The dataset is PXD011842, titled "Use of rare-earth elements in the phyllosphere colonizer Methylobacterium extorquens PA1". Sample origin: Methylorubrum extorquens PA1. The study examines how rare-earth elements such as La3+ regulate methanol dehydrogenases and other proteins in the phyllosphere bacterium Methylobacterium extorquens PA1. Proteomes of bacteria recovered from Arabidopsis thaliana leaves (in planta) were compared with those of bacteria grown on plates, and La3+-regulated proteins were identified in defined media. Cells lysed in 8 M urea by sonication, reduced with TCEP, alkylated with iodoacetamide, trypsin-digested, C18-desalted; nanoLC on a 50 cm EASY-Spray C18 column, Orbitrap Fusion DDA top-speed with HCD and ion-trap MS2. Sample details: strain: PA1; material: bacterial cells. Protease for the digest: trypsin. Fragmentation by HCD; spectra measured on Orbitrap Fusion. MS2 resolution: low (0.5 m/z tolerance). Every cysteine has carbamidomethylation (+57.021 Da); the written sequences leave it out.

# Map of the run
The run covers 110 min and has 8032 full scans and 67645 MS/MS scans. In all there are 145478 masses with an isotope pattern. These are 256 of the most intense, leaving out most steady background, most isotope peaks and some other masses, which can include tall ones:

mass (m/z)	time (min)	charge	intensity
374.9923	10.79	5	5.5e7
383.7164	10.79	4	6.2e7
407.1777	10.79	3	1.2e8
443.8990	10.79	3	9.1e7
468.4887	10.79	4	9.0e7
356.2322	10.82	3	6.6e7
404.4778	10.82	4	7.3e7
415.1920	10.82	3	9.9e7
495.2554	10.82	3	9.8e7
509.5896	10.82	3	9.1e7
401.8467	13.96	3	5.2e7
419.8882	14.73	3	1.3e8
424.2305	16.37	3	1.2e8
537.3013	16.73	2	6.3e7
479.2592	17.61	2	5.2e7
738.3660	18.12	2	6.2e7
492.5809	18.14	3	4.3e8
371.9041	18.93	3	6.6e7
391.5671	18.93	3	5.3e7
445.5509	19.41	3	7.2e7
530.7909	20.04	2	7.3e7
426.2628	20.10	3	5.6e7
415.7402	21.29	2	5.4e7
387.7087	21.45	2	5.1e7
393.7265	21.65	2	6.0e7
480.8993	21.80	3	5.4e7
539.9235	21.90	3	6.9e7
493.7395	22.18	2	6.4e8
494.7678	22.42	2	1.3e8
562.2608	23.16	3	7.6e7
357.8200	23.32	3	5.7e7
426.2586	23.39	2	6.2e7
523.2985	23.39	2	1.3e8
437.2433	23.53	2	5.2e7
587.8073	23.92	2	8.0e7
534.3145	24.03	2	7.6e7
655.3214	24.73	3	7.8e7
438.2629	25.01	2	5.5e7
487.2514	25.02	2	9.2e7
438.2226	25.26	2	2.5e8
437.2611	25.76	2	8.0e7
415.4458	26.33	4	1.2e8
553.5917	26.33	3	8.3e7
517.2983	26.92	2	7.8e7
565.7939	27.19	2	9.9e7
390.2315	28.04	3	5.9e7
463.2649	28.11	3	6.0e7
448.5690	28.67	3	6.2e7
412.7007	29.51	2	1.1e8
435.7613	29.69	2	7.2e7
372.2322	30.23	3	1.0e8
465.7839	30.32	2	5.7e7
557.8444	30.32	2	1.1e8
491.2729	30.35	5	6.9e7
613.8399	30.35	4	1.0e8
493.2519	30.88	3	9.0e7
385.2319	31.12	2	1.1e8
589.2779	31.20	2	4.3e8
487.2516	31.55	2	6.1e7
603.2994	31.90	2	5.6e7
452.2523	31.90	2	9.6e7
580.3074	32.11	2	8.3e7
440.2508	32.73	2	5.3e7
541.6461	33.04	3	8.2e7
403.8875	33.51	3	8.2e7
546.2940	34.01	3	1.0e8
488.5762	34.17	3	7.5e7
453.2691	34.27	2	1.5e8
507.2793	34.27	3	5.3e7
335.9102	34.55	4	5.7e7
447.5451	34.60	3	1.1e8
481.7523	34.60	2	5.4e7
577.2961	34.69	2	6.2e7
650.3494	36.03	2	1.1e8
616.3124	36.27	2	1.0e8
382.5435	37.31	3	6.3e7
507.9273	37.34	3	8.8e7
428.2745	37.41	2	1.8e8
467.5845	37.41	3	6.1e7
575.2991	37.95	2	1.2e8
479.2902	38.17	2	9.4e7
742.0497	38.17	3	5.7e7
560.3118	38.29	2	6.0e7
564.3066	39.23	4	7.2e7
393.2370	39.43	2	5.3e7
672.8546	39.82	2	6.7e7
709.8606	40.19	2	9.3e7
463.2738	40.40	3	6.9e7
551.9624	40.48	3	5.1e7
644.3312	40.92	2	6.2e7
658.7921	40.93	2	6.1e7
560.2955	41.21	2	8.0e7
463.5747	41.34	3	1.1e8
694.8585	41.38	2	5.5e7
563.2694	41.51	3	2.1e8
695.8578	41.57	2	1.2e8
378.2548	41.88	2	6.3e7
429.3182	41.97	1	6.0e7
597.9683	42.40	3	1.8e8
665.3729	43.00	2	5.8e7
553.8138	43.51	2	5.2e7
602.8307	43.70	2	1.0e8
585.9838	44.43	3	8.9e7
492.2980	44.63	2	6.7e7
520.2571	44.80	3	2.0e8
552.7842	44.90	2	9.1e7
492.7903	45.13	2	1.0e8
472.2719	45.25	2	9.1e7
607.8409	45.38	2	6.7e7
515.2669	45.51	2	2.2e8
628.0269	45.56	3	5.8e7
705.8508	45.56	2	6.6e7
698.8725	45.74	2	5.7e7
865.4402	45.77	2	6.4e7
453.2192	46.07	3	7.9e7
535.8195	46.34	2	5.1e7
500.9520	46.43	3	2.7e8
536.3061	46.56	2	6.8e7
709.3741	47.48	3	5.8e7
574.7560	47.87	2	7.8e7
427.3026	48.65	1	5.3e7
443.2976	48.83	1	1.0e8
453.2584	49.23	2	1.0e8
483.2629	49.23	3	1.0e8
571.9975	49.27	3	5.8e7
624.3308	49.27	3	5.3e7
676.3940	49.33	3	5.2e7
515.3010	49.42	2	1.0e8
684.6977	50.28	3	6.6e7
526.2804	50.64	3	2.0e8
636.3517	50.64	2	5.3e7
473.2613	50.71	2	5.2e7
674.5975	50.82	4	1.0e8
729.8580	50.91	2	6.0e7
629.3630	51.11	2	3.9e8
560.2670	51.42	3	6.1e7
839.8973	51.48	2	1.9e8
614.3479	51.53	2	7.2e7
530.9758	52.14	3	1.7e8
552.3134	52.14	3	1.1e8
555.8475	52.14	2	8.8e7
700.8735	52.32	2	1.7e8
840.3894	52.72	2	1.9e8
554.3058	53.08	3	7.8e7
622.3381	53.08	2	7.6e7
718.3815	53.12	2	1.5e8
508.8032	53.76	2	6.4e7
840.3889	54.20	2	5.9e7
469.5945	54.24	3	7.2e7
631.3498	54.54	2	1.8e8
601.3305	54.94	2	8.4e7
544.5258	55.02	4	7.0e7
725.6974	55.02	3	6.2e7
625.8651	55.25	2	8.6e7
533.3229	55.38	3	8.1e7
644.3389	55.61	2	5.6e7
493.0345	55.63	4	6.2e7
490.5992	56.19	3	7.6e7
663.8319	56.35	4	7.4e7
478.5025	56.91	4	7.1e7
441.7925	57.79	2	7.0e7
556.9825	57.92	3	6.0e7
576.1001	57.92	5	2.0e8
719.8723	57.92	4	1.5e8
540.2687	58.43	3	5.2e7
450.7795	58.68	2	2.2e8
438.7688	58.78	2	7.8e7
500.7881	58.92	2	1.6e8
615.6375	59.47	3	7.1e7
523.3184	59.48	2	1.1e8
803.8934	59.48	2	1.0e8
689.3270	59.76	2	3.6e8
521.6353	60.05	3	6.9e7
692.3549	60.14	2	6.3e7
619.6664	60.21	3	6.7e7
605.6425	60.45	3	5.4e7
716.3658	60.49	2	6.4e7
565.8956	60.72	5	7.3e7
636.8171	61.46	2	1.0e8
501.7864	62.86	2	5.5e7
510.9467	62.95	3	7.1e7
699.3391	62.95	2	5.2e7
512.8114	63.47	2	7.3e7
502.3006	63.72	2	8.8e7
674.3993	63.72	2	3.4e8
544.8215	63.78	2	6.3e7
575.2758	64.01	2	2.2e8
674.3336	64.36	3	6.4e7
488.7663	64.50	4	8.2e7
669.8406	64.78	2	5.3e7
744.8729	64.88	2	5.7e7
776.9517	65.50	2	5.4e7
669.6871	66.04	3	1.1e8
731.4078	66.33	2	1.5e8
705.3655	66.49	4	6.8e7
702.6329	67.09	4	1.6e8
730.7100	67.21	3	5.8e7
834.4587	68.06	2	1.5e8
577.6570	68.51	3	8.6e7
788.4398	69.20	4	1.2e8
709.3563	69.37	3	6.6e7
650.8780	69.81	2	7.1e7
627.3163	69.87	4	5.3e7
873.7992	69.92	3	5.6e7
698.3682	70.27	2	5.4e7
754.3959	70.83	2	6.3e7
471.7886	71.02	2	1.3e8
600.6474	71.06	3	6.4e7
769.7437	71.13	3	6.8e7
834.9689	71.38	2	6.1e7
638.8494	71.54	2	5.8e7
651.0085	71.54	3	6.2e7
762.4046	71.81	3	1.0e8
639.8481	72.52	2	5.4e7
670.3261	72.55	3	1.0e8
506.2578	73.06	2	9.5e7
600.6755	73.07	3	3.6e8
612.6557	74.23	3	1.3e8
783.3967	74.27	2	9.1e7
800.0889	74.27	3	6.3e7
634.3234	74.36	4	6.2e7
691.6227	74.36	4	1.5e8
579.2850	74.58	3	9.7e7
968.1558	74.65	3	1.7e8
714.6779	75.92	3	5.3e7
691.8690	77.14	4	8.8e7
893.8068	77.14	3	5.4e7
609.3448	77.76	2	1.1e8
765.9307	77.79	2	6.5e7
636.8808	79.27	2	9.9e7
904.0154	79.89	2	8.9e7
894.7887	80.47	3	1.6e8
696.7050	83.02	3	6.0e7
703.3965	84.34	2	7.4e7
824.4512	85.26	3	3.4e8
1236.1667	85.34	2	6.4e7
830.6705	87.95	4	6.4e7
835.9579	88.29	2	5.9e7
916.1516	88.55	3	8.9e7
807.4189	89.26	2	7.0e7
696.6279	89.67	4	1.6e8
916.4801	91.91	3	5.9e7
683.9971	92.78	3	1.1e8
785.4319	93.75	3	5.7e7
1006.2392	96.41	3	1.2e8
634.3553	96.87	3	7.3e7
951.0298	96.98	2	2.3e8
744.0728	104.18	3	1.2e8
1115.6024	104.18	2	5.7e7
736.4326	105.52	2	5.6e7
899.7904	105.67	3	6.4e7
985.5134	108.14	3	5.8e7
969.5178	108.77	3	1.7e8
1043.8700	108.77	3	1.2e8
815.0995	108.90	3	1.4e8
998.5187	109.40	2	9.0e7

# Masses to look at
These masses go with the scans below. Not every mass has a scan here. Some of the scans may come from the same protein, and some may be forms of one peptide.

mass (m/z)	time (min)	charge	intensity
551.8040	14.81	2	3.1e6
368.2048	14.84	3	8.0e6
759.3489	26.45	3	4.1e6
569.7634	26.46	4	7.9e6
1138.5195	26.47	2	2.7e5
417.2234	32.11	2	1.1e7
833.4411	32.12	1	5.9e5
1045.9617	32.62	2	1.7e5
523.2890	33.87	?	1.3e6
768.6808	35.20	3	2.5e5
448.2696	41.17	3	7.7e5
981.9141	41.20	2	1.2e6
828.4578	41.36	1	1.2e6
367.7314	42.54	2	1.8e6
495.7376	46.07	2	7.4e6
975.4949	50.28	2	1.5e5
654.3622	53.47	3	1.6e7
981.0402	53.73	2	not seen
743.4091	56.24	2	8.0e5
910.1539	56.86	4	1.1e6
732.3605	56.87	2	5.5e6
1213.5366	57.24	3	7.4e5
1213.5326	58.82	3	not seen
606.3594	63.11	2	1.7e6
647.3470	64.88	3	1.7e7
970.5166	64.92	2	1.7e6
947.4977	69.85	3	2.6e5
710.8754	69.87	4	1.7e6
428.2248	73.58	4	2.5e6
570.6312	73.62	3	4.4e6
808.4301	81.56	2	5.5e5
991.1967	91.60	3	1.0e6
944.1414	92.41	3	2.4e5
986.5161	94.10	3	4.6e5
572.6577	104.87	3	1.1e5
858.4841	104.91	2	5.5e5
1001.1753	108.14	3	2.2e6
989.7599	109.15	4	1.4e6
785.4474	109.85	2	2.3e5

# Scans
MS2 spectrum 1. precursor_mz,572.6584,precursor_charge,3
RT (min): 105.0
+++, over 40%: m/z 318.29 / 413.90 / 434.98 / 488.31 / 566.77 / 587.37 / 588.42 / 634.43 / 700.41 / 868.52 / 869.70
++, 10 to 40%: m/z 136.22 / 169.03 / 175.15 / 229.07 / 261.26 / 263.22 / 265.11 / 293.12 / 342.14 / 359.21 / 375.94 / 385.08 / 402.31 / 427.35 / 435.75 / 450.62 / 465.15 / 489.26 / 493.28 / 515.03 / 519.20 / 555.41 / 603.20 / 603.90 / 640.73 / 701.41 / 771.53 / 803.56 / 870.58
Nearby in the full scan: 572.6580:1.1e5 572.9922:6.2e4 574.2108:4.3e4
Call: YEIIDITPALVEALR
How sure: firm, 99%
Protein: Polysaccharide export protein (KEC54_14345, A0AAX3W8Q2, Methylorubrum extorquens)
Peak annotations:
* 175.15 = y1
* 265.11 = a2
* 293.12 = b2
* 359.21 = y3
* 434.98 = y8^2
* 488.31 = y4
* 519.20 = b4
* 566.77 = precursor-H2O^3
* 587.37 = y5
* 634.43 = b5
* 700.41 = y6
* 701.41 = y6 M+1
* 771.53 = y7
* 868.52 = y8
* 869.70 = y8 M+1

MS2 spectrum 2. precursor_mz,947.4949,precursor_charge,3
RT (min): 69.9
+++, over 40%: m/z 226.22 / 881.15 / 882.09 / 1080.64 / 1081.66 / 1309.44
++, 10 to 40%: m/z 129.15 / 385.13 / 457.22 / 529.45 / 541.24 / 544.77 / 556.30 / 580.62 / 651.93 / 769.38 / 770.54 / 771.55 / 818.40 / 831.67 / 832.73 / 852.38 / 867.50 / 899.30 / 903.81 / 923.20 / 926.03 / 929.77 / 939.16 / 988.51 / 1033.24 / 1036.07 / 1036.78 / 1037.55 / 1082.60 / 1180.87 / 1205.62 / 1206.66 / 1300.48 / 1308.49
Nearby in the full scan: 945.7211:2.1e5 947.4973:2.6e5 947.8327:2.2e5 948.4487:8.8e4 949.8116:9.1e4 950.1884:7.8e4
Call: PKTTLDDLALHPDDEVPTLPAAVQQR
How sure: good, 90%
Protein: RNA polymerase sigma factor (KEC54_27850, A0AAX3WHX2, Methylorubrum extorquens)
Peak annotations:
* 226.22 = b2
* 385.13 = y7^2
* 541.24 = b5
* 651.93 = b12^2
* 769.38 = y7
* 818.40 = y15^2
* 831.67 = b15^2
* 881.15 = b16^2
* 929.77 = b17^2
* 1036.78 = b19^2
* 1080.64 = y10
* 1081.66 = y10 M+1
* 1205.62 = b11 or b23^2
* 1308.49 = y12 or y24^2

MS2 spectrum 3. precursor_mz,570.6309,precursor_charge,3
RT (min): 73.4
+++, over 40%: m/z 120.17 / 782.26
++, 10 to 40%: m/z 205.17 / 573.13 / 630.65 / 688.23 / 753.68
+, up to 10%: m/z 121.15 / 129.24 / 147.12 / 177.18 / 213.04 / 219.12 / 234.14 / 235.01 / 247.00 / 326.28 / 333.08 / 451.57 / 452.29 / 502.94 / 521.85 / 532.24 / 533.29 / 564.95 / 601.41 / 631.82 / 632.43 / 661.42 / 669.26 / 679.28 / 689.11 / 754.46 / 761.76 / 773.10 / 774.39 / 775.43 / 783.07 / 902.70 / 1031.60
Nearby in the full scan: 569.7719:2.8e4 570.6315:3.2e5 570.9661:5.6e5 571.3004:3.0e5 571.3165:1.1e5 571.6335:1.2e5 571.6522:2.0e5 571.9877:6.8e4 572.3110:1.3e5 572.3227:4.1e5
Call: FGMDDLEKLKEAVSK
How sure: firm, 99%
Protein: Trigger factor (tig, A9W5F4, Methylorubrum extorquens)
Peak annotations:
* 120.17 = imm. F
* 129.24 = y1-H2O
* 147.12 = y1
* 177.18 = a2
* 205.17 = b2
* 234.14 = y2
* 333.08 = y3
* 502.94 = y13^3
* 573.13 = y10^2
* 630.65 = y11^2
* 679.28 = b6
* 688.23 = y12^2
* 753.68 = y13^2
* 774.39 = y7
* 782.26 = y14^2
* 902.70 = y8

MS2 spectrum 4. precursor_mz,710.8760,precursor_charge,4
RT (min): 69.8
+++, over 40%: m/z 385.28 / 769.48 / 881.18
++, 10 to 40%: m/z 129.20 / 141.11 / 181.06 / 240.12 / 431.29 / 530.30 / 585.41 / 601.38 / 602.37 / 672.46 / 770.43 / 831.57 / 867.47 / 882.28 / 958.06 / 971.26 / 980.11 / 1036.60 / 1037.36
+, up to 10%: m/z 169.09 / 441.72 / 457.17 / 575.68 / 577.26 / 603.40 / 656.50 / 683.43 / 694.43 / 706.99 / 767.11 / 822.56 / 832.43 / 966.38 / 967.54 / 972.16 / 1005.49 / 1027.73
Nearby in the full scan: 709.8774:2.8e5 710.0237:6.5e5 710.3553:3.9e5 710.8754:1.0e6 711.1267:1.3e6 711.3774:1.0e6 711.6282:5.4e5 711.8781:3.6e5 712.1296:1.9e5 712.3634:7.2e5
Same neutral mass as scan 2, at another charge and at about the same time. Shared peaks include that scan's b15^2, b16^2, b19^2, y7 and y7^2.
Call: PKTTLDDLALHPDDEVPTLPAAVQQR
How sure: good, 90%
Protein: RNA polymerase sigma factor (KEC54_27850, A0AAX3WHX2, Methylorubrum extorquens)
Peak annotations:
* 385.28 = y7^2
* 431.29 = y3
* 441.72 = y8^2
* 530.30 = y4
* 601.38 = y5
* 602.37 = y5 M+1
* 656.50 = b6
* 672.46 = y6
* 767.11 = b14^2
* 769.48 = y7
* 770.43 = y7 M+1
* 822.56 = b15-H2O^2
* 831.57 = b15^2
* 867.47 = b8-NH3
* 881.18 = b16^2
* 971.26 = b18-H2O^2
* 980.11 = b18^2
* 1027.73 = b19-H2O^2
* 1036.60 = b19^2

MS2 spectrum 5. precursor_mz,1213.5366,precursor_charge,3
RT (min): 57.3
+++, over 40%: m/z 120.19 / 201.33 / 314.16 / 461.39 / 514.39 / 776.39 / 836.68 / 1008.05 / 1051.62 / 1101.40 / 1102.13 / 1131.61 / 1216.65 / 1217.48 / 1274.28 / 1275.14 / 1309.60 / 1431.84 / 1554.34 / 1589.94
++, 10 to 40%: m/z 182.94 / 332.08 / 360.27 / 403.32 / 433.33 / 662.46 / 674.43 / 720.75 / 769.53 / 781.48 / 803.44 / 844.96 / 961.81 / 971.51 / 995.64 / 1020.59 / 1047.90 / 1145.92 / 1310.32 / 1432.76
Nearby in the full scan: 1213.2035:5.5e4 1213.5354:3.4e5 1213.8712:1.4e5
Call: EALFAEDDEADAVTGGAATDEKPSESNNEAAADKAAG as its M+1 isotope
How sure: good, 90%
Protein: Trigger factor (tig, A9W5F4, Methylorubrum extorquens)
Peak annotations:
* 120.19 = imm. F
* 201.33 = b2
* 314.16 = b3
* 461.39 = y5 or b4
* 514.39 = b5-H2O or y6-H2O
* 674.43 = y8
* 776.39 = b7
* 803.44 = y9
* 844.96 = y17^2
* 1020.59 = b9
* 1131.61 = y24^2
* 1216.65 = y26^2
* 1274.28 = y27^2
* 1309.60 = y28^2
* 1431.84 = y15 or y30^2

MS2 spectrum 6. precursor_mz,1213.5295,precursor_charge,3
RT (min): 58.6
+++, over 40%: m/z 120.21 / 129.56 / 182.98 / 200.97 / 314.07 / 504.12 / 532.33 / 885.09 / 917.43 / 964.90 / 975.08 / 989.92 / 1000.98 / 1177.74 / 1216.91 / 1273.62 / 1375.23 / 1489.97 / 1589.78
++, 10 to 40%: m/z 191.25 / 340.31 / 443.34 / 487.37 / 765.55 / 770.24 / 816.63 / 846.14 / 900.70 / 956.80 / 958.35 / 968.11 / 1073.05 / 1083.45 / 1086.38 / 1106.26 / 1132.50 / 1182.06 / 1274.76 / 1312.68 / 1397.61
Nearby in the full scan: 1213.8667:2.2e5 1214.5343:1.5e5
Call: EALFAEDDEADAVTGGAATDEKPSESN[Deamidated]NEAAADKAAG
How sure: fair, 70%
Other contenders: EALFAEDDEADAVTGGAATDEKPSESNN[Deamidated]EAAADKAAG [speculative, 5%]
Same sequence; the site is what is uncertain.
Protein: Trigger factor (tig, A9W5F4, Methylorubrum extorquens), if the peptide is right
Peak annotations for the first candidate:
* 120.21 = imm. F
* 182.98 = b2-H2O
* 200.97 = b2
* 314.07 = b3
* 443.34 = b4-H2O or y5-H2O
* 532.33 = y6 or b5
* 917.43 = y10
* 1132.50 = y24^2
* 1216.91 = y26^2
* 1489.97 = y31^2
* 1589.78 = y33^2 or b32^2

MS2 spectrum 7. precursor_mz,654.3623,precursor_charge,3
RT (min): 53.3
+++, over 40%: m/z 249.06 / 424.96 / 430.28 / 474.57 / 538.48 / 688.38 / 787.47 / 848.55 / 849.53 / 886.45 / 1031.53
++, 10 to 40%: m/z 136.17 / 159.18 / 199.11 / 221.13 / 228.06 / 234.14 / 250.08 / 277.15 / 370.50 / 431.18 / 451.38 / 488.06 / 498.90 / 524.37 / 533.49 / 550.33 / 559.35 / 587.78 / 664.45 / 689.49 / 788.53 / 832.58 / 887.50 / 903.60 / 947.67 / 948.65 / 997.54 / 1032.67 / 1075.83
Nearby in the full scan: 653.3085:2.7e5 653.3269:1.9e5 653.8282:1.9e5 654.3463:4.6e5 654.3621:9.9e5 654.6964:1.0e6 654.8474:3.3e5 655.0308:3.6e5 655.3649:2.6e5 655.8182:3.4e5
Call: VVDHVLGQVQVVEEPVSK
How sure: firm, 99%
Protein: Trigger factor (tig, A9W5F4, Methylorubrum extorquens)
Peak annotations:
* 199.11 = b2
* 234.14 = y2
* 424.96 = b8^2
* 430.28 = y4
* 431.18 = y4 M+1
* 451.38 = b4
* 474.57 = b9^2
* 538.48 = b10^2
* 550.33 = b5
* 559.35 = y5
* 587.78 = b11^2
* 688.38 = y6
* 689.49 = y6 M+1
* 787.47 = y7
* 788.53 = y7 M+1
* 848.55 = b8
* 849.53 = b8 M+1
* 886.45 = y8
* 887.50 = y8 M+1
* 947.67 = b9
* 948.65 = b9 M+1
* 997.54 = y9-NH3

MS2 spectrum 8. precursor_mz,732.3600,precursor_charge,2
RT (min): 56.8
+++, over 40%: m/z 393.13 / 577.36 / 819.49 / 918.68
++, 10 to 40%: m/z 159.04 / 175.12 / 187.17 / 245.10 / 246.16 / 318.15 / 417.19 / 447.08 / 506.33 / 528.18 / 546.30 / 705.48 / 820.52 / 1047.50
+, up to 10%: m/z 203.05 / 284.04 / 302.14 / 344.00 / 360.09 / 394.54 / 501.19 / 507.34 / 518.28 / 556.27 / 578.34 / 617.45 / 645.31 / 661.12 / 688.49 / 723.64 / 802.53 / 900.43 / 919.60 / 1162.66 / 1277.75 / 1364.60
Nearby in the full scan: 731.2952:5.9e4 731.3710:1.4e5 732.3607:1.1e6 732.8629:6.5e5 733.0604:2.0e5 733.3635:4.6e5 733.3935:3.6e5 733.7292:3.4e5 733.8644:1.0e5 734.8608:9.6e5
Call: VSDDEVNQALFAR
How sure: firm, 99%
Protein: Trigger factor (tig, A9W5F4, Methylorubrum extorquens)
Peak annotations:
* 159.04 = a2
* 175.12 = y1
* 187.17 = b2
* 246.16 = y2
* 284.04 = b3-H2O
* 302.14 = b3
* 393.13 = y3
* 417.19 = b4
* 506.33 = y4
* 507.34 = y4 M+1
* 518.28 = a5
* 528.18 = b5-H2O
* 546.30 = b5
* 577.36 = y5
* 578.34 = y5 M+1
* 617.45 = a6
* 645.31 = b6
* 688.49 = y6-NH3
* 705.48 = y6
* 723.64 = precursor-H2O^2
* 802.53 = y7-NH3
* 819.49 = y7
* 820.52 = y7 M+1
* 918.68 = y8
* 919.60 = y8 M+1
* 1047.50 = y9
* 1162.66 = y10
* 1277.75 = y11
* 1364.60 = y12

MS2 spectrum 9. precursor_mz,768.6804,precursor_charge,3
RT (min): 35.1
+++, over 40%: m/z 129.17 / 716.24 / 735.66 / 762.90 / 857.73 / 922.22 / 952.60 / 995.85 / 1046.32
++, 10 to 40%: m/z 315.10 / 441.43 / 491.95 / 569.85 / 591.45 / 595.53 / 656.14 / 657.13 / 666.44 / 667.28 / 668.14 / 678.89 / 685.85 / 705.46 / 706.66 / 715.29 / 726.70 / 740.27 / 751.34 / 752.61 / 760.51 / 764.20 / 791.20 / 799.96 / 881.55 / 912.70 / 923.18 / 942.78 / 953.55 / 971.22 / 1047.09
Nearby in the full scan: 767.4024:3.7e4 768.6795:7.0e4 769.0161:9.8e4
Call: [Formyl]-GKTFEDEGTTEEASQAEYRK
How sure: good, 85%
Protein: Trigger factor (tig, A9W5F4, Methylorubrum extorquens)
Peak annotations:
* 129.17 = y1-H2O
* 441.43 = y7^2
* 591.45 = b5
* 595.53 = y4
* 656.14 = y11^2
* 666.44 = y5
* 706.66 = y12^2
* 735.66 = y13^2
* 762.90 = precursor-H2O^3
* 791.20 = y14-H2O^2
* 799.96 = y14^2
* 857.73 = y15^2
* 881.55 = y7
* 922.22 = y16^2
* 952.60 = y8
* 953.55 = y8 M+1
* 995.85 = y17^2
* 1046.32 = y18^2

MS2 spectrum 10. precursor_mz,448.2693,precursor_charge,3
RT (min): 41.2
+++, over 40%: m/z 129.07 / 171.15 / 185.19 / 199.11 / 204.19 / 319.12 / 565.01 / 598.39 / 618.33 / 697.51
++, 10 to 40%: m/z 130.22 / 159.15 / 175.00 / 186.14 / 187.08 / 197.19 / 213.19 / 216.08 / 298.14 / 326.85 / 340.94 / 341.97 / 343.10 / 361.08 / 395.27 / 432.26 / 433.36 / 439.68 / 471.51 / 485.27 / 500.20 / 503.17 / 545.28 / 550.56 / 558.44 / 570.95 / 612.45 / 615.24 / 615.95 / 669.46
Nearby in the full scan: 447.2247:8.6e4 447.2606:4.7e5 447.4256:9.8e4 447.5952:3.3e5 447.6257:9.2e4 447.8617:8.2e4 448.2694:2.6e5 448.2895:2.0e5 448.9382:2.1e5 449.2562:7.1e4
Call: LKKELLDALDGK
How sure: firm, 99%
Protein: Trigger factor (tig, A9W5F4, Methylorubrum extorquens)
Peak annotations:
* 129.07 = y1-H2O
* 204.19 = y2
* 319.12 = y3
* 432.26 = y4
* 485.27 = y5-H2O
* 503.17 = y5
* 612.45 = b5
* 615.24 = y11^2
* 618.33 = y6

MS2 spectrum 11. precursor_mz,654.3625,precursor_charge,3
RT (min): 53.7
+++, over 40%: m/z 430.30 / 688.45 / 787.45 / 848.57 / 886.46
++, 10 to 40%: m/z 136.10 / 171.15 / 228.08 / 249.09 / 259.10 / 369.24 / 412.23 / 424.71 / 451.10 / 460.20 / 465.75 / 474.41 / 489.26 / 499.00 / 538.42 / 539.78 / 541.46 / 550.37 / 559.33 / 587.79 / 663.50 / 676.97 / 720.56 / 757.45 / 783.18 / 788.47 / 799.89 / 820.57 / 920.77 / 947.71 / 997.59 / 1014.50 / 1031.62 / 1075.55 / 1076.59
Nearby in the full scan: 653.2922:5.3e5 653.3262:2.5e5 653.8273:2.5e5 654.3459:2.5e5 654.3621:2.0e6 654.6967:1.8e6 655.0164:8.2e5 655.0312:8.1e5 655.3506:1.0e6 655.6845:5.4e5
Same precursor as scan 7 and at about the same time. Shared peaks include that scan's b9^2, b10^2, b11^2, y4, y5, y6, y7 and y8.
Call: VVDHVLGQVQVVEEPVSK
How sure: firm, 99%
Protein: Trigger factor (tig, A9W5F4, Methylorubrum extorquens)
Peak annotations:
* 171.15 = a2
* 412.23 = y4-H2O
* 424.71 = b8^2
* 430.30 = y4
* 451.10 = b4
* 474.41 = b9^2
* 499.00 = y9-H2O^2
* 538.42 = b10^2
* 550.37 = b5
* 559.33 = y5
* 587.79 = b11^2
* 663.50 = b6
* 688.45 = y6
* 720.56 = b7
* 757.45 = b14-H2O^2
* 787.45 = y7
* 788.47 = y7 M+1
* 820.57 = a8
* 848.57 = b8
* 886.46 = y8
* 947.71 = b9
* 997.59 = y9-NH3
* 1014.50 = y9
* 1075.55 = b10
* 1076.59 = b10 M+1

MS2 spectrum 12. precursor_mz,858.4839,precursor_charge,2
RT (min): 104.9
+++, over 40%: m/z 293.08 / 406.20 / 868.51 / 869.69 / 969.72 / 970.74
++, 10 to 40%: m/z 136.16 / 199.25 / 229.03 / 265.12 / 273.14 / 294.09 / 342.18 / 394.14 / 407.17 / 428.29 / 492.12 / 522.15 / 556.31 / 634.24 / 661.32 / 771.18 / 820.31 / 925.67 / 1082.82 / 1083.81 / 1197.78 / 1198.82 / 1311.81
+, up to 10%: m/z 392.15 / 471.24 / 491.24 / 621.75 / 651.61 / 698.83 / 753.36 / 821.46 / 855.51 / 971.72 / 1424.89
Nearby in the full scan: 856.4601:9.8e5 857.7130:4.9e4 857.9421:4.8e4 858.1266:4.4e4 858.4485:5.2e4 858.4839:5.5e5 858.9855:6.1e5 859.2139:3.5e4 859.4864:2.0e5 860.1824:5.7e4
The same neutral mass as scan 1, at another charge and at about the same time. Recurring here: scan 1's b2, b5 and y8.
Call: YEIIDITPALVEALR
How sure: firm, 99%
Protein: Polysaccharide export protein (KEC54_14345, A0AAX3W8Q2, Methylorubrum extorquens)
Peak annotations:
* 265.12 = a2
* 293.08 = b2
* 342.18 = y3-NH3
* 406.20 = b3
* 471.24 = y4-NH3
* 491.24 = a4
* 634.24 = b5
* 753.36 = y7-H2O
* 868.51 = y8
* 969.72 = y9
* 1082.82 = y10
* 1197.78 = y11

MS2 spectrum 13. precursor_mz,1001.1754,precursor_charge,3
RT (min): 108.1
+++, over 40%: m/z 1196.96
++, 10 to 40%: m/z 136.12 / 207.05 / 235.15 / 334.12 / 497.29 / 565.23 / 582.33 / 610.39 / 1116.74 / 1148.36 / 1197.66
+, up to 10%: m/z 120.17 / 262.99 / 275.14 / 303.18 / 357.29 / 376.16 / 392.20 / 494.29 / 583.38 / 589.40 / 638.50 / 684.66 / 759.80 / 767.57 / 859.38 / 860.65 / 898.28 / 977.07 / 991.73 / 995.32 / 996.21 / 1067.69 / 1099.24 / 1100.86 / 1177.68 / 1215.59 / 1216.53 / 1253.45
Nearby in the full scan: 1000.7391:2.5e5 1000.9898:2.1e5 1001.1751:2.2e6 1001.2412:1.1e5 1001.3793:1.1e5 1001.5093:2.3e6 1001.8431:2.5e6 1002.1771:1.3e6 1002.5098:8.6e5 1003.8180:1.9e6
Call: YAFDLPPSLVHQEFAAVWAQVEQDLK
How sure: good, 90%
Protein: Trigger factor (tig, A9W5F4, Methylorubrum extorquens)
Peak annotations:
* 120.17 = imm. F
* 136.12 = imm. Y
* 207.05 = a2
* 235.15 = b2
* 357.29 = y3-H2O
* 497.29 = b4
* 582.33 = a5
* 610.39 = b5
* 859.38 = y7
* 995.32 = precursor-H2O^3
* 1116.74 = y9
* 1148.36 = y20^2
* 1196.96 = y21^2
* 1197.66 = y10-H2O
* 1215.59 = y10
* 1253.45 = y22^2

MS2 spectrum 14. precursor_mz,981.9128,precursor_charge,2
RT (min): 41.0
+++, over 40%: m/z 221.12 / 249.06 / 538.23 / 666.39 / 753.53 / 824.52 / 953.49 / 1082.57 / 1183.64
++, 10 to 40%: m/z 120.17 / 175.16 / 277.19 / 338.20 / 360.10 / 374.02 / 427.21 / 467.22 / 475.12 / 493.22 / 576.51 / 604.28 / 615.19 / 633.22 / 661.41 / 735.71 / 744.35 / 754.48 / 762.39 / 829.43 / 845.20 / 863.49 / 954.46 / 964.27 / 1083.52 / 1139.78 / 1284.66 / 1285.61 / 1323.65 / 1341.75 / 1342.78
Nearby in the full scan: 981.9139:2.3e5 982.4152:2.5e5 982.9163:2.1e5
Call: TFEDEGTTEEASQAEYR
How sure: firm, 99%
Protein: Trigger factor (tig, A9W5F4, Methylorubrum extorquens)
Peak annotations:
* 120.17 = imm. F
* 175.16 = y1
* 221.12 = a2
* 249.06 = b2
* 338.20 = y2
* 360.10 = b3-H2O
* 467.22 = y3
* 475.12 = b4-H2O
* 493.22 = b4
* 538.23 = y4
* 604.28 = b5-H2O
* 661.41 = b6-H2O
* 666.39 = y5
* 753.53 = y6
* 754.48 = y6 M+1
* 762.39 = b7-H2O
* 824.52 = y7
* 863.49 = b8-H2O
* 953.49 = y8
* 954.46 = y8 M+1
* 1082.57 = y9
* 1083.52 = y9 M+1
* 1183.64 = y10
* 1284.66 = y11
* 1285.61 = y11 M+1
* 1323.65 = y12-H2O
* 1341.75 = y12
* 1342.78 = y12 M+1

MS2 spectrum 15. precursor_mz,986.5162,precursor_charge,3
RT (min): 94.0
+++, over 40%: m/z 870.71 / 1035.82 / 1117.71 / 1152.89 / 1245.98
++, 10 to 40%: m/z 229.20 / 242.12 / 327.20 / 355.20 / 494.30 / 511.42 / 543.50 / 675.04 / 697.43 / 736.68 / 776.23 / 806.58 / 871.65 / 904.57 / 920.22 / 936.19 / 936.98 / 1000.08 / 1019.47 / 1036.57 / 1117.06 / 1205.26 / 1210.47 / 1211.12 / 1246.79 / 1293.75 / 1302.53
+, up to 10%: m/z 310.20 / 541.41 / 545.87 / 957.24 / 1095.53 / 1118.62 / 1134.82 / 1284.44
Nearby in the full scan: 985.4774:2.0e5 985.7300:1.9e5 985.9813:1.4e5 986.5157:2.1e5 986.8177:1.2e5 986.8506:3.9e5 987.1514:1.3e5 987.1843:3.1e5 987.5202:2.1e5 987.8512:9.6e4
Call: LGALLADAYAQMPGNPGVEAGRFDALLAR
How sure: good, 90%
Protein: RNA polymerase sigma factor (KEC54_27850, A0AAX3WHX2, Methylorubrum extorquens)
Peak annotations:
* 229.20 = y2-NH3
* 242.12 = b3
* 327.20 = a4
* 355.20 = b4
* 511.42 = a6
* 543.50 = y5
* 697.43 = a8
* 736.68 = y14^2
* 870.71 = y17^2 or b18^2
* 936.19 = y18^2
* 1000.08 = y19^2
* 1035.82 = y20^2
* 1117.06 = y21^2
* 1152.89 = y22^2
* 1210.47 = y23^2
* 1245.98 = y24^2
* 1302.53 = y25^2

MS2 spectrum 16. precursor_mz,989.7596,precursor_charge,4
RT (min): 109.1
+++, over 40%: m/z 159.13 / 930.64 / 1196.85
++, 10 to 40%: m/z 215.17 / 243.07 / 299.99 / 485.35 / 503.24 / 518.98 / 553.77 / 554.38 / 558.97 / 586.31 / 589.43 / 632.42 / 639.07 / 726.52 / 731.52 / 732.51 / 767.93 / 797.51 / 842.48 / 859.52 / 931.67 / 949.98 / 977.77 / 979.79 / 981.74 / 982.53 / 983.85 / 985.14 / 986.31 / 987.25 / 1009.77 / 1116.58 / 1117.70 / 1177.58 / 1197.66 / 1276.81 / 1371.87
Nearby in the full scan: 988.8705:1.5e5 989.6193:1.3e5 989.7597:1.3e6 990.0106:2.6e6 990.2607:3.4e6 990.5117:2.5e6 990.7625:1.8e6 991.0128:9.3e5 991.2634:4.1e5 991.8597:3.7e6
Relative to scan 13, this peptide measures about 954.50 Da heavier. Shared peaks include scan 13's y7, y9 and y21^2.
Call: ELLDALDGKYAFDLPPSLVHQEFAAVWAQVEQDLK
How sure: good, 90%
Protein: Trigger factor (tig, A9W5F4, Methylorubrum extorquens)
Peak annotations:
* 159.13 = imm. W
* 215.17 = a2
* 243.07 = b2
* 485.35 = y4-H2O
* 503.24 = y4
* 558.97 = y9^2
* 632.42 = y5
* 726.52 = b13^2
* 731.52 = y6
* 732.51 = y6 M+1
* 842.48 = y7-NH3
* 859.52 = y7
* 930.64 = y8
* 931.67 = y8 M+1
* 949.98 = y16^2
* 985.14 = precursor-H2O^4
* 1009.77 = b27^3
* 1116.58 = y9
* 1117.70 = y9 M+1
* 1196.85 = y21^2

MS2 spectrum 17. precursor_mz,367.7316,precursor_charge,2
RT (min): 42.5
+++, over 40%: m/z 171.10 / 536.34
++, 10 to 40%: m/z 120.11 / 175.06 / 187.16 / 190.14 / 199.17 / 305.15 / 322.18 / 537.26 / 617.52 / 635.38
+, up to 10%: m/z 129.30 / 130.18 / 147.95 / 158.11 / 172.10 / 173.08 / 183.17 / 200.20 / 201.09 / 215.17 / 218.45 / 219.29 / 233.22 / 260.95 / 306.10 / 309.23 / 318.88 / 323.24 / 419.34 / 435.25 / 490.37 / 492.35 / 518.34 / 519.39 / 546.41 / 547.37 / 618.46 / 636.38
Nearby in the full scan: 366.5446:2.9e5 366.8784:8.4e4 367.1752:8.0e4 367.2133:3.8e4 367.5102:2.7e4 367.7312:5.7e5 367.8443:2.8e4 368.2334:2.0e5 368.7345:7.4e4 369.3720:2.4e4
Call: unidentified

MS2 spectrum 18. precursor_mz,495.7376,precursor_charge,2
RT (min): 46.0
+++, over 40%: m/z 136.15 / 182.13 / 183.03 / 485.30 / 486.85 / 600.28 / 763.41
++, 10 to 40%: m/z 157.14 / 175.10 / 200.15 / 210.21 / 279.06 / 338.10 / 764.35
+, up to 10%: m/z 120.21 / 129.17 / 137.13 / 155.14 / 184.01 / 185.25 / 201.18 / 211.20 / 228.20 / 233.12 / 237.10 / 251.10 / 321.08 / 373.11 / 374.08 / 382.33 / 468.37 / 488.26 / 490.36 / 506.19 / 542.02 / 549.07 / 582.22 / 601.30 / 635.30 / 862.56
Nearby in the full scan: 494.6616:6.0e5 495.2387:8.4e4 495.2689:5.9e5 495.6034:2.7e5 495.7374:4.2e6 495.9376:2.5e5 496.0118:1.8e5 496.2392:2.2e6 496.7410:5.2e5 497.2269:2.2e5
Call: QVYDFYR
How sure: firm, 99%
Protein: Trigger factor (tig, A9W5F4, Methylorubrum extorquens)
Peak annotations:
* 120.21 = imm. F
* 136.15 = imm. Y
* 157.14 = y1-H2O
* 175.10 = y1
* 200.15 = a2
* 210.21 = b2-H2O
* 228.20 = b2
* 321.08 = y2-NH3
* 338.10 = y2
* 382.33 = y5^2
* 485.30 = y3
* 486.85 = precursor-H2O^2
* 488.26 = b4-H2O
* 506.19 = b4
* 582.22 = y4-H2O
* 600.28 = y4
* 601.30 = y4 M+1
* 635.30 = b5-H2O
* 763.41 = y5
* 764.35 = y5 M+1
* 862.56 = y6

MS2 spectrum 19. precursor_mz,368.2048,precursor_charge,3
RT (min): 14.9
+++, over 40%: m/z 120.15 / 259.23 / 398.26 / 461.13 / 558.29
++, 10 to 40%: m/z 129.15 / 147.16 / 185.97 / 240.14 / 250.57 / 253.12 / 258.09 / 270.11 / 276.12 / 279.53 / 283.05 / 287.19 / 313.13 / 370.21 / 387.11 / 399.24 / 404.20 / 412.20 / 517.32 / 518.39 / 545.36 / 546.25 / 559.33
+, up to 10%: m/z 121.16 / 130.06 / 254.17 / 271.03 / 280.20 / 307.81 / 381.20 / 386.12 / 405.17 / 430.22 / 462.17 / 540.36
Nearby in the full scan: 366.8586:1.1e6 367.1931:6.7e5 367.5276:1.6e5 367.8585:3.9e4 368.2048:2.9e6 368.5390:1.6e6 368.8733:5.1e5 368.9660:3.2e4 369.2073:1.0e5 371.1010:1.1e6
Call: IRQFPGQEK
How sure: firm, 99%
Protein: Trigger factor (tig, A9W5F4, Methylorubrum extorquens)
Peak annotations:
* 120.15 = imm. F
* 147.16 = y1
* 253.12 = b2-NH3
* 270.11 = b2
* 276.12 = y2
* 370.21 = a3
* 381.20 = b3-NH3
* 398.26 = b3
* 399.24 = b3 M+1
* 404.20 = y3
* 405.17 = y3 M+1
* 461.13 = y4
* 462.17 = y4 M+1
* 540.36 = y5-H2O
* 545.36 = b4
* 558.29 = y5

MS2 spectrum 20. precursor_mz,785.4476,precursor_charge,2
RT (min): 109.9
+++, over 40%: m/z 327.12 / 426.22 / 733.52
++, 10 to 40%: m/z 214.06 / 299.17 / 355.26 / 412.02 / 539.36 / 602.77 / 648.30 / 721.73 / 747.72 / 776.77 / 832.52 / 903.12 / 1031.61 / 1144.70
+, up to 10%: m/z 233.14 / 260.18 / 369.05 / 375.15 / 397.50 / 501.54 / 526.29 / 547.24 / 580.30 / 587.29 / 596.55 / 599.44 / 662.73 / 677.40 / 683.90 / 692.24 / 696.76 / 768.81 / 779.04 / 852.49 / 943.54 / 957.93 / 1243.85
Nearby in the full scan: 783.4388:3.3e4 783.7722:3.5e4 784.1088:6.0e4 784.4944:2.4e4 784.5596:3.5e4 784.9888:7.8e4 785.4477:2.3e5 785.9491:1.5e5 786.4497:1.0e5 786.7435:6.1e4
Call: [Carbamyl]-LGLVLAQVGETADIK
How sure: good, 90%
Protein: Trigger factor (tig, A9W5F4, Methylorubrum extorquens)
Peak annotations:
* 214.06 = b2
* 260.18 = y2
* 299.17 = a3
* 327.12 = b3
* 375.15 = y3
* 426.22 = b4
* 539.36 = b5
* 547.24 = y5
* 733.52 = y7
* 776.77 = precursor-H2O^2
* 832.52 = y8
* 943.54 = y9-NH3
* 1031.61 = y10
* 1144.70 = y11
* 1243.85 = y12

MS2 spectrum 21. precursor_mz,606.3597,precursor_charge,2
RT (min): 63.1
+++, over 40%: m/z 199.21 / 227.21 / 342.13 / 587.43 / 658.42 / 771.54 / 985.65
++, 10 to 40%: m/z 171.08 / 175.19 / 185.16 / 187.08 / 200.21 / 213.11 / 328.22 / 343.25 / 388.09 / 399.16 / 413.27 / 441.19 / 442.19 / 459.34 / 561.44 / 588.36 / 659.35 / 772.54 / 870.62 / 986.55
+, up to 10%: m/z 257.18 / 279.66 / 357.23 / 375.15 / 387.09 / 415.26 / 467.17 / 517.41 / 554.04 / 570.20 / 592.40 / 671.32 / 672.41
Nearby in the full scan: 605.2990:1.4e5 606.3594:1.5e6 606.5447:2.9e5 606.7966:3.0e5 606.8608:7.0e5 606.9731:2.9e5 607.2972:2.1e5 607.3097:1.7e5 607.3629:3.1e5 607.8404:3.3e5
Call: LLDVIAQAGGVR
How sure: firm, 99%
Protein: Polysaccharide export protein (KEC54_14345, A0AAX3W8Q2, Methylorubrum extorquens)
Peak annotations:
* 175.19 = y1
* 199.21 = a2
* 227.21 = b2
* 257.18 = y2-NH3
* 342.13 = b3
* 459.34 = y5
* 587.43 = y6
* 588.36 = y6 M+1
* 658.42 = y7
* 659.35 = y7 M+1
* 771.54 = y8
* 772.54 = y8 M+1
* 870.62 = y9
* 985.65 = y10
* 986.55 = y10 M+1

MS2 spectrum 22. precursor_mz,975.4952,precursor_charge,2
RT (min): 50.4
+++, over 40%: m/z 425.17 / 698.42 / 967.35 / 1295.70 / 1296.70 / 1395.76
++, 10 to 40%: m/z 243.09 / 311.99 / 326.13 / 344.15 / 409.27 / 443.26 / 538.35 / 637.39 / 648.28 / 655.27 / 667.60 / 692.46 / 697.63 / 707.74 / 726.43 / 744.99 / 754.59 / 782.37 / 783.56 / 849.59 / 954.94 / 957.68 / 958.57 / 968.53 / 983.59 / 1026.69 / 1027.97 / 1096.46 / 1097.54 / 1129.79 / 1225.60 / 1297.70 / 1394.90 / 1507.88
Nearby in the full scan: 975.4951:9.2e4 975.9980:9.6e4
Call: LETVLVAQEGKDEESFR
How sure: firm, 99%
Protein: RNA polymerase sigma factor (KEC54_27850, A0AAX3WHX2, Methylorubrum extorquens)
Peak annotations:
* 243.09 = b2
* 326.13 = b3-H2O
* 344.15 = b3
* 409.27 = y3
* 425.17 = b4-H2O
* 443.26 = b4
* 538.35 = y4 or b5-H2O
* 637.39 = b6-H2O
* 648.28 = y11^2
* 655.27 = b6
* 726.43 = b7
* 754.59 = y13^2
* 782.37 = y6
* 967.35 = y8
* 968.53 = y8 M+1
* 983.59 = b9
* 1096.46 = y9
* 1097.54 = y9 M+1
* 1295.70 = y11
* 1394.90 = b13-H2O or y12
* 1395.76 = b13-NH3
* 1507.88 = y13

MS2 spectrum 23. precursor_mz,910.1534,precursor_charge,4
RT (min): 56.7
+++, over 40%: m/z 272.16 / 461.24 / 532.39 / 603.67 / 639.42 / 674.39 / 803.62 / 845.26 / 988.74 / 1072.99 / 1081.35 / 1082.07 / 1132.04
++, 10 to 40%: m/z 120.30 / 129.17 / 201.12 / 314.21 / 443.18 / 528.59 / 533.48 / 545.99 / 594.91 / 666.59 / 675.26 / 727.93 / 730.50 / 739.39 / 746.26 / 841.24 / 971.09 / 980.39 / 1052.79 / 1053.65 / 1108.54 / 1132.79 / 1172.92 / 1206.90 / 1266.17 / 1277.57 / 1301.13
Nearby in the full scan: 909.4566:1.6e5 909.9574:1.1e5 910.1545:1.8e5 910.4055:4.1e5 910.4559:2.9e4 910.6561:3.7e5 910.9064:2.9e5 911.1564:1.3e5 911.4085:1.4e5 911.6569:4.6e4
Call: EALFAEDDEADAVTGGAATDEKPSESNNEAAADKAAG
How sure: good, 90%
Protein: Trigger factor (tig, A9W5F4, Methylorubrum extorquens)
Peak annotations:
* 120.30 = imm. F
* 129.17 = y2-H2O
* 201.12 = b2
* 314.21 = b3
* 443.18 = y5-H2O or b4-H2O
* 461.24 = y5 or b4
* 532.39 = y6 or b5
* 639.42 = b12^2
* 674.39 = y8
* 675.26 = y8 M+1
* 739.39 = b14^2
* 803.62 = y9
* 845.26 = y17^2
* 988.74 = y20^2
* 1052.79 = y22^2
* 1081.35 = y23^2
* 1277.57 = b12

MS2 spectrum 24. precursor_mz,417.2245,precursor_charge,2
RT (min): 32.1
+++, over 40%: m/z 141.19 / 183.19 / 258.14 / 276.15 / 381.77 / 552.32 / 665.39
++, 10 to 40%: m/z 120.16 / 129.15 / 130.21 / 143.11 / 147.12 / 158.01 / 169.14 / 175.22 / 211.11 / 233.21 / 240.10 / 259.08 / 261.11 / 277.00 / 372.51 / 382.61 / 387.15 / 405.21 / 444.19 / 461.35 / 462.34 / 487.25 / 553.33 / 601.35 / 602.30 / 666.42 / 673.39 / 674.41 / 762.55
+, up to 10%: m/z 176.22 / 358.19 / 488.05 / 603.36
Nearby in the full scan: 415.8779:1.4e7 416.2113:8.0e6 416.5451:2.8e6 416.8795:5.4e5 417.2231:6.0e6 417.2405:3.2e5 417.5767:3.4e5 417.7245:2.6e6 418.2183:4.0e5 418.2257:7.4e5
Call: APLFEEK
How sure: firm, 99%
Protein: Trigger factor (tig, A9W5F4, Methylorubrum extorquens)
Peak annotations:
* 120.16 = imm. F
* 129.15 = y1-H2O
* 141.19 = a2
* 147.12 = y1
* 169.14 = b2
* 258.14 = y2-H2O
* 276.15 = y2
* 381.77 = y6^2
* 405.21 = y3
* 552.32 = y4
* 553.33 = y4 M+1
* 665.39 = y5
* 666.42 = y5 M+1
* 762.55 = y6

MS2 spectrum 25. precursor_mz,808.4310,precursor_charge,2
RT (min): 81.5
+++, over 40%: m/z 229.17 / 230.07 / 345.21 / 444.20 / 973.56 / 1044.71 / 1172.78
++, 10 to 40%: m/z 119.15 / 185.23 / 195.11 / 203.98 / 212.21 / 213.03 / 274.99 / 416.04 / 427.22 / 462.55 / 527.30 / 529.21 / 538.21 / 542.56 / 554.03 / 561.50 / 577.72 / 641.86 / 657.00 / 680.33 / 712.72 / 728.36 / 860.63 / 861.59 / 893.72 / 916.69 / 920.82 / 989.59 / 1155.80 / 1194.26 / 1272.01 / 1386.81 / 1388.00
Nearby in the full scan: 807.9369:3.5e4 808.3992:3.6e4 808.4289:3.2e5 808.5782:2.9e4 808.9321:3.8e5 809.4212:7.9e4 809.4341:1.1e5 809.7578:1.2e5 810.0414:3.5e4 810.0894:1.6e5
Call: TQDVQALIETELAGK
How sure: firm, 99%
Protein: Polysaccharide export protein (KEC54_14345, A0AAX3W8Q2, Methylorubrum extorquens)
Peak annotations:
* 203.98 = y2
* 212.21 = b2-H2O
* 213.03 = b2-NH3
* 230.07 = b2
* 274.99 = y3
* 345.21 = b3
* 427.22 = b4-NH3
* 444.20 = b4
* 728.36 = a7
* 860.63 = y8
* 973.56 = y9
* 1044.71 = y10
* 1155.80 = y11-NH3
* 1172.78 = y11
* 1272.01 = y12
* 1386.81 = y13
* 1388.00 = y13 M+1

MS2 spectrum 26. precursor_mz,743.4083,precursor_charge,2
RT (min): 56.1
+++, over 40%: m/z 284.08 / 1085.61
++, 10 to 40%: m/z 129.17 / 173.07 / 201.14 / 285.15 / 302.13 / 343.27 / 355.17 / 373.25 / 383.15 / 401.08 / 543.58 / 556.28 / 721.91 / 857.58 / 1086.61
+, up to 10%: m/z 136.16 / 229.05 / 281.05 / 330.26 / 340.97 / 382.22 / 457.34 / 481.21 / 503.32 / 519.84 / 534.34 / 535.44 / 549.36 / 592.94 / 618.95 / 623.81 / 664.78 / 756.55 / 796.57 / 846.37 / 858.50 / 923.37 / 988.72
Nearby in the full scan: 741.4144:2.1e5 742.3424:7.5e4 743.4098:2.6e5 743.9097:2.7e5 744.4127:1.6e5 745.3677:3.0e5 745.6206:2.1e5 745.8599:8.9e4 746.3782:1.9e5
Call: TVTVPMTTVVANPR
How sure: firm, 99%
Protein: a variant or close relative of Polysaccharide export protein (KEC54_14345, A0AAX3W8Q2, Methylorubrum extorquens)
Peak annotations:
* 173.07 = a2
* 201.14 = b2
* 284.08 = b3-H2O
* 302.13 = b3
* 373.25 = a4
* 383.15 = b4-H2O
* 401.08 = b4
* 457.34 = y4
* 481.21 = b5-NH3
* 534.34 = y10-H2O^2
* 543.58 = y10^2
* 556.28 = y5
* 592.94 = y11^2
* 756.55 = y7
* 857.58 = y8
* 858.50 = y8 M+1
* 988.72 = y9
* 1085.61 = y10
* 1086.61 = y10 M+1

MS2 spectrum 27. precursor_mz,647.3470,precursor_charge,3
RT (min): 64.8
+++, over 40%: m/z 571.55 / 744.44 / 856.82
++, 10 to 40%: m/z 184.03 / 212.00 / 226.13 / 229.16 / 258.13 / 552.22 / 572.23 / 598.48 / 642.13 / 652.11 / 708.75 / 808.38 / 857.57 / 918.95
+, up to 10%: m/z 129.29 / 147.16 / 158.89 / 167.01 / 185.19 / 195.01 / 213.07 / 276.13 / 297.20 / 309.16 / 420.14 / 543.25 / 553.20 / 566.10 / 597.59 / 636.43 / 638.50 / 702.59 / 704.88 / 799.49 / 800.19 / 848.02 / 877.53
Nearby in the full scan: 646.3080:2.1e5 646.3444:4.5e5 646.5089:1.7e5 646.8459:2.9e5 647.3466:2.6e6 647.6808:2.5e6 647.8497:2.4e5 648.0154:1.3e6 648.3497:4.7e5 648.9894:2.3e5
Relative to scan 24, this peptide measures about 1106.58 Da heavier. Shared peaks include scan 24's y1, y2 and y4.
Call: NNPQALAELRAPLFEEK
How sure: good, 90%
Protein: Trigger factor (tig, A9W5F4, Methylorubrum extorquens)
Peak annotations:
* 147.16 = y1
* 212.00 = b2-NH3
* 229.16 = b2
* 258.13 = y2-H2O
* 276.13 = y2
* 309.16 = b3-NH3
* 552.22 = y4
* 553.20 = y4 M+1
* 571.55 = y15^3
* 652.11 = y11^2
* 708.75 = y12^2
* 808.38 = y14^2
* 856.82 = y15^2

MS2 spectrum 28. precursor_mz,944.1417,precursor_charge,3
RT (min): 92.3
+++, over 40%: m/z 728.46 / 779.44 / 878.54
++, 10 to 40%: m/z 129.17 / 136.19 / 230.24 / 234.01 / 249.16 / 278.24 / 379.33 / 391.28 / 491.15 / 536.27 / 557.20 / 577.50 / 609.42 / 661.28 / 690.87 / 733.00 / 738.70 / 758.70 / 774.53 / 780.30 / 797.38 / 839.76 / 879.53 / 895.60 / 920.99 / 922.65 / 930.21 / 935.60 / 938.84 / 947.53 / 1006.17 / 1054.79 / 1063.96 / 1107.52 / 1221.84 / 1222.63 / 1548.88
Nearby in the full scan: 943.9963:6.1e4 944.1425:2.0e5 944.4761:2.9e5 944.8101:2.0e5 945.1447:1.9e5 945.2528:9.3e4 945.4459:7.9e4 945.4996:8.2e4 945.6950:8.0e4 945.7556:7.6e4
Call: LYNFAMSLTKNPSAADDLVQDTFLR
How sure: good, 90%
Protein: RNA polymerase sigma factor (KEC54_27850, A0AAX3WHX2, Methylorubrum extorquens)
Peak annotations:
* 136.19 = imm. Y
* 249.16 = a2
* 391.28 = b3
* 536.27 = y4
* 609.42 = b5
* 690.87 = b12^2
* 774.53 = y14^2
* 779.44 = y6
* 780.30 = y6 M+1
* 878.54 = y7
* 879.53 = y7 M+1
* 895.60 = y16^2
* 922.65 = b8-H2O
* 1221.84 = y10

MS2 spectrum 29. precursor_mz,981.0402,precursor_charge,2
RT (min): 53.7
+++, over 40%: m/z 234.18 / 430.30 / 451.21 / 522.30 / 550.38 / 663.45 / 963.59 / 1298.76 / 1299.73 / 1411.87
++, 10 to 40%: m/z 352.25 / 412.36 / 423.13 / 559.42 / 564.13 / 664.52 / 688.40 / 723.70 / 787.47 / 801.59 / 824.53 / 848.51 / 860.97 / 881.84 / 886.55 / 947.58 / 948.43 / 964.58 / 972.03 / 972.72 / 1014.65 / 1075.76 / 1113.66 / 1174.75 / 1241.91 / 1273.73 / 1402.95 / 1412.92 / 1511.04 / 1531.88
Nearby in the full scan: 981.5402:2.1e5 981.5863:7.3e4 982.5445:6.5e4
The same neutral mass as scan 11, in a different charge state and at about the same time. Shared peaks include that scan's b9, b10, y4, y5, y6, y7, y8 and y9.
Call: VVDHVLGQVQVVEEPVSK
How sure: firm, 99%
Protein: Trigger factor (tig, A9W5F4, Methylorubrum extorquens)
Peak annotations:
* 234.18 = y2
* 412.36 = y4-H2O
* 430.30 = y4
* 451.21 = b4
* 550.38 = b5
* 559.42 = y5
* 663.45 = b6
* 664.52 = b6 M+1
* 688.40 = y6
* 787.47 = y7
* 824.53 = y15^2
* 848.51 = b8
* 886.55 = y8
* 947.58 = b9
* 972.03 = precursor-H2O^2
* 1014.65 = y9
* 1075.76 = b10
* 1113.66 = y10
* 1174.75 = b11
* 1241.91 = y11
* 1273.73 = b12
* 1298.76 = y12
* 1299.73 = y12 M+1
* 1402.95 = b13
* 1411.87 = y13
* 1412.92 = y13 M+1
* 1511.04 = y14
* 1531.88 = b14

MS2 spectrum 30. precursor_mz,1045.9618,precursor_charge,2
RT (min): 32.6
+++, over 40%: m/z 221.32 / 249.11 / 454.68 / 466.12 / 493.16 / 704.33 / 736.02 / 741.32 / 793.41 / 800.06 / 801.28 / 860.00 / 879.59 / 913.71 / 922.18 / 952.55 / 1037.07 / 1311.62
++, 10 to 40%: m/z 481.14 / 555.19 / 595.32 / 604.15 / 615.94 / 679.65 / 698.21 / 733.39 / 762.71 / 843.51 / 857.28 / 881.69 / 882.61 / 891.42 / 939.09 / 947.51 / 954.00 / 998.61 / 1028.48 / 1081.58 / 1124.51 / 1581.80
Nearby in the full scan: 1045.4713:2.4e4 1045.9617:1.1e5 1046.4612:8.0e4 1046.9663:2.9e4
Relative to scan 14, the neutral mass is about 128.10 Da heavier. The peaks in common include scan 14's b2 and b4. Moved by the same mass: scan 14's y2 to 466.12 (y3 here), y3 to 595.32 (y4 here), y7 to 952.55 (y8 here), y8 to 1081.58 (y9 here), y10 to 1311.62 (y11 here).
Call: TFEDEGTTEEASQAEYRK
How sure: firm, 99%
Protein: Trigger factor (tig, A9W5F4, Methylorubrum extorquens)
Peak annotations:
* 221.32 = a2
* 249.11 = b2
* 466.12 = y3
* 493.16 = b4
* 595.32 = y4
* 604.15 = b5-H2O
* 800.06 = y14^2
* 857.28 = y15^2
* 922.18 = y16^2
* 952.55 = y8
* 1037.07 = precursor-H2O^2
* 1081.58 = y9
* 1311.62 = y11

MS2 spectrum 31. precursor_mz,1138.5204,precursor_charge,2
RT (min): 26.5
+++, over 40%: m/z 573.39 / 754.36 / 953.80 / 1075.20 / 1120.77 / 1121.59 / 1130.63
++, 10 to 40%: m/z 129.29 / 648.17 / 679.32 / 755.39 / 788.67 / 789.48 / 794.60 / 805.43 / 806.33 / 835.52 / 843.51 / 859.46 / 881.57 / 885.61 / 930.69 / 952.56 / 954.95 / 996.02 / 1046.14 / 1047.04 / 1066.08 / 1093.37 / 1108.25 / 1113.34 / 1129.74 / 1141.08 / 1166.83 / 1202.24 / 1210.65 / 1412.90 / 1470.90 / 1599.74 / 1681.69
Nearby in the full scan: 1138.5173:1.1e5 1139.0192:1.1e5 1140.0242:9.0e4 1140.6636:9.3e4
Compared with scan 9, this peptide measures about 27.99 Da lighter. Recurring here: that scan's y7, y8 and y18^2.
Call: GKTFEDEGTTEEASQAEYRK
How sure: good, 90%
Protein: Trigger factor (tig, A9W5F4, Methylorubrum extorquens)
Peak annotations:
* 129.29 = y1-H2O
* 794.60 = y6
* 806.33 = b15^2
* 881.57 = y7
* 952.56 = y8
* 1046.14 = y18^2
* 1129.74 = precursor-H2O^2
* 1210.65 = y10
* 1412.90 = y12
* 1681.69 = b16

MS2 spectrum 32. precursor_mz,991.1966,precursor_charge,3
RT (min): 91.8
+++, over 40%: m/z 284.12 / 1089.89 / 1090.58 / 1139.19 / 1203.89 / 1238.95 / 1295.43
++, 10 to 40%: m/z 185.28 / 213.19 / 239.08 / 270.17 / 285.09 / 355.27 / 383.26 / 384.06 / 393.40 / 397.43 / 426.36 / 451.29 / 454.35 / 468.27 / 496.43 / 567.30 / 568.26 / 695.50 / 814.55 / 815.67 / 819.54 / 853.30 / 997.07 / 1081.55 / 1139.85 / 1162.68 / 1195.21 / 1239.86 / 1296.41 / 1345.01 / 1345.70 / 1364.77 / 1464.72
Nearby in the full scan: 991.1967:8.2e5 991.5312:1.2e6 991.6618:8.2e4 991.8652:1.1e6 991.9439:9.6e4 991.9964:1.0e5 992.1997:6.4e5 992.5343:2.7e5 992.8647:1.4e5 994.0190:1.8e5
Relative to scan 8, this peptide measures about 1507.86 Da heavier. Shared peaks include that scan's y3, y7, y10 and y12.
Call: LGLVLAQVGETADIKVSDDEVNQALFAR
How sure: good, 90%
Protein: Trigger factor (tig, A9W5F4, Methylorubrum extorquens)
Peak annotations:
* 284.12 = b3
* 383.26 = b4
* 393.40 = y3
* 426.36 = b9^2
* 496.43 = b5
* 567.30 = b6
* 695.50 = b7
* 819.54 = y7
* 853.30 = y15^2
* 1081.55 = b11
* 1089.89 = y20^2
* 1139.19 = y21^2
* 1162.68 = y10
* 1238.95 = y23^2
* 1295.43 = y24^2
* 1345.01 = y25^2
* 1364.77 = y12

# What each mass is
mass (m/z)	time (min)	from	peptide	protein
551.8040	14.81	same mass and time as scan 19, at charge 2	IRQFPGQEK	tig
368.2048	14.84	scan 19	IRQFPGQEK	tig
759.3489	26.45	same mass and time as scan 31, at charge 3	GKTFEDEGTTEEASQAEYRK	tig
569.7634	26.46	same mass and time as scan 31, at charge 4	GKTFEDEGTTEEASQAEYRK	tig
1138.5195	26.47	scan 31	GKTFEDEGTTEEASQAEYRK	tig
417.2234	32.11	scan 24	APLFEEK	tig
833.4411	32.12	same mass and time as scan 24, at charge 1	APLFEEK	tig
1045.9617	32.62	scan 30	TFEDEGTTEEASQAEYRK	tig
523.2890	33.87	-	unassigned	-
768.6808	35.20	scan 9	[Formyl]-GKTFEDEGTTEEASQAEYRK	tig
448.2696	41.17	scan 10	LKKELLDALDGK	tig
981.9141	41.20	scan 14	TFEDEGTTEEASQAEYR	tig
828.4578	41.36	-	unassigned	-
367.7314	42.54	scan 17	unassigned	-
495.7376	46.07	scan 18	QVYDFYR	tig
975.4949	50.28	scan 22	LETVLVAQEGKDEESFR	RNA polymerase sigma factor (A0AAX3WHX2)
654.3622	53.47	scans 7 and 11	VVDHVLGQVQVVEEPVSK	tig
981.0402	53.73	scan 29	VVDHVLGQVQVVEEPVSK	tig
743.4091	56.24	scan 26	TVTVPMTTVVANPR	a variant or close relative of Polysaccharide export protein (A0AAX3W8Q2)
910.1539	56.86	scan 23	EALFAEDDEADAVTGGAATDEKPSESNNEAAADKAAG	tig
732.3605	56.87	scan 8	VSDDEVNQALFAR	tig
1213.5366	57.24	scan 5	EALFAEDDEADAVTGGAATDEKPSESNNEAAADKAAG as its M+1 isotope	tig
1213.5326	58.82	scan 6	EALFAEDDEADAVTGGAATDEKPSESN[Deamidated]NEAAADKAAG (uncertain)	tig, if the peptide is right
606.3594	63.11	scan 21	LLDVIAQAGGVR	Polysaccharide export protein (A0AAX3W8Q2)
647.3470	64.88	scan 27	NNPQALAELRAPLFEEK	tig
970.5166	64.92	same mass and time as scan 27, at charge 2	NNPQALAELRAPLFEEK	tig
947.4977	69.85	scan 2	PKTTLDDLALHPDDEVPTLPAAVQQR	RNA polymerase sigma factor (A0AAX3WHX2)
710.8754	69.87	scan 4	PKTTLDDLALHPDDEVPTLPAAVQQR	RNA polymerase sigma factor (A0AAX3WHX2)
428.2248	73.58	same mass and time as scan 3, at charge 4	FGMDDLEKLKEAVSK	tig
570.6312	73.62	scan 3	FGMDDLEKLKEAVSK	tig
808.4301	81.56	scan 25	TQDVQALIETELAGK	Polysaccharide export protein (A0AAX3W8Q2)
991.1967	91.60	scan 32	LGLVLAQVGETADIKVSDDEVNQALFAR	tig
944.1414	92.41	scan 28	LYNFAMSLTKNPSAADDLVQDTFLR	RNA polymerase sigma factor (A0AAX3WHX2)
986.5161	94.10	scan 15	LGALLADAYAQMPGNPGVEAGRFDALLAR	RNA polymerase sigma factor (A0AAX3WHX2)
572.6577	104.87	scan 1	YEIIDITPALVEALR	Polysaccharide export protein (A0AAX3W8Q2)
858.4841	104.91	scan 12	YEIIDITPALVEALR	Polysaccharide export protein (A0AAX3W8Q2)
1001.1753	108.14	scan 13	YAFDLPPSLVHQEFAAVWAQVEQDLK	tig
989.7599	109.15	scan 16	ELLDALDGKYAFDLPPSLVHQEFAAVWAQVEQDLK	tig
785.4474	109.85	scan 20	[Carbamyl]-LGLVLAQVGETADIK	tig

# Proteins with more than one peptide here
- Scans 1, 12, 21, 25 and 26: 4 peptides of Polysaccharide export protein (KEC54_14345, A0AAX3W8Q2, Methylorubrum extorquens) or of its close relatives.
- Scans 2, 4, 15, 22 and 28: 4 peptides of RNA polymerase sigma factor (KEC54_27850, A0AAX3WHX2, Methylorubrum extorquens). These scans cover residues 2-73 and 83-107 of its 248 residues.
- Scans 3, 5, 7, 8, 9, 10, 11, 13, 14, 16, 18, 19, 20, 23, 24, 27, 29, 30, 31 and 32: 16 peptides of Trigger factor (tig, A9W5F4, Methylorubrum extorquens). These scans cover residues 268-282, 296-333, 336-355 and 363-478 of its 478 residues. Scan 6 may belong here too.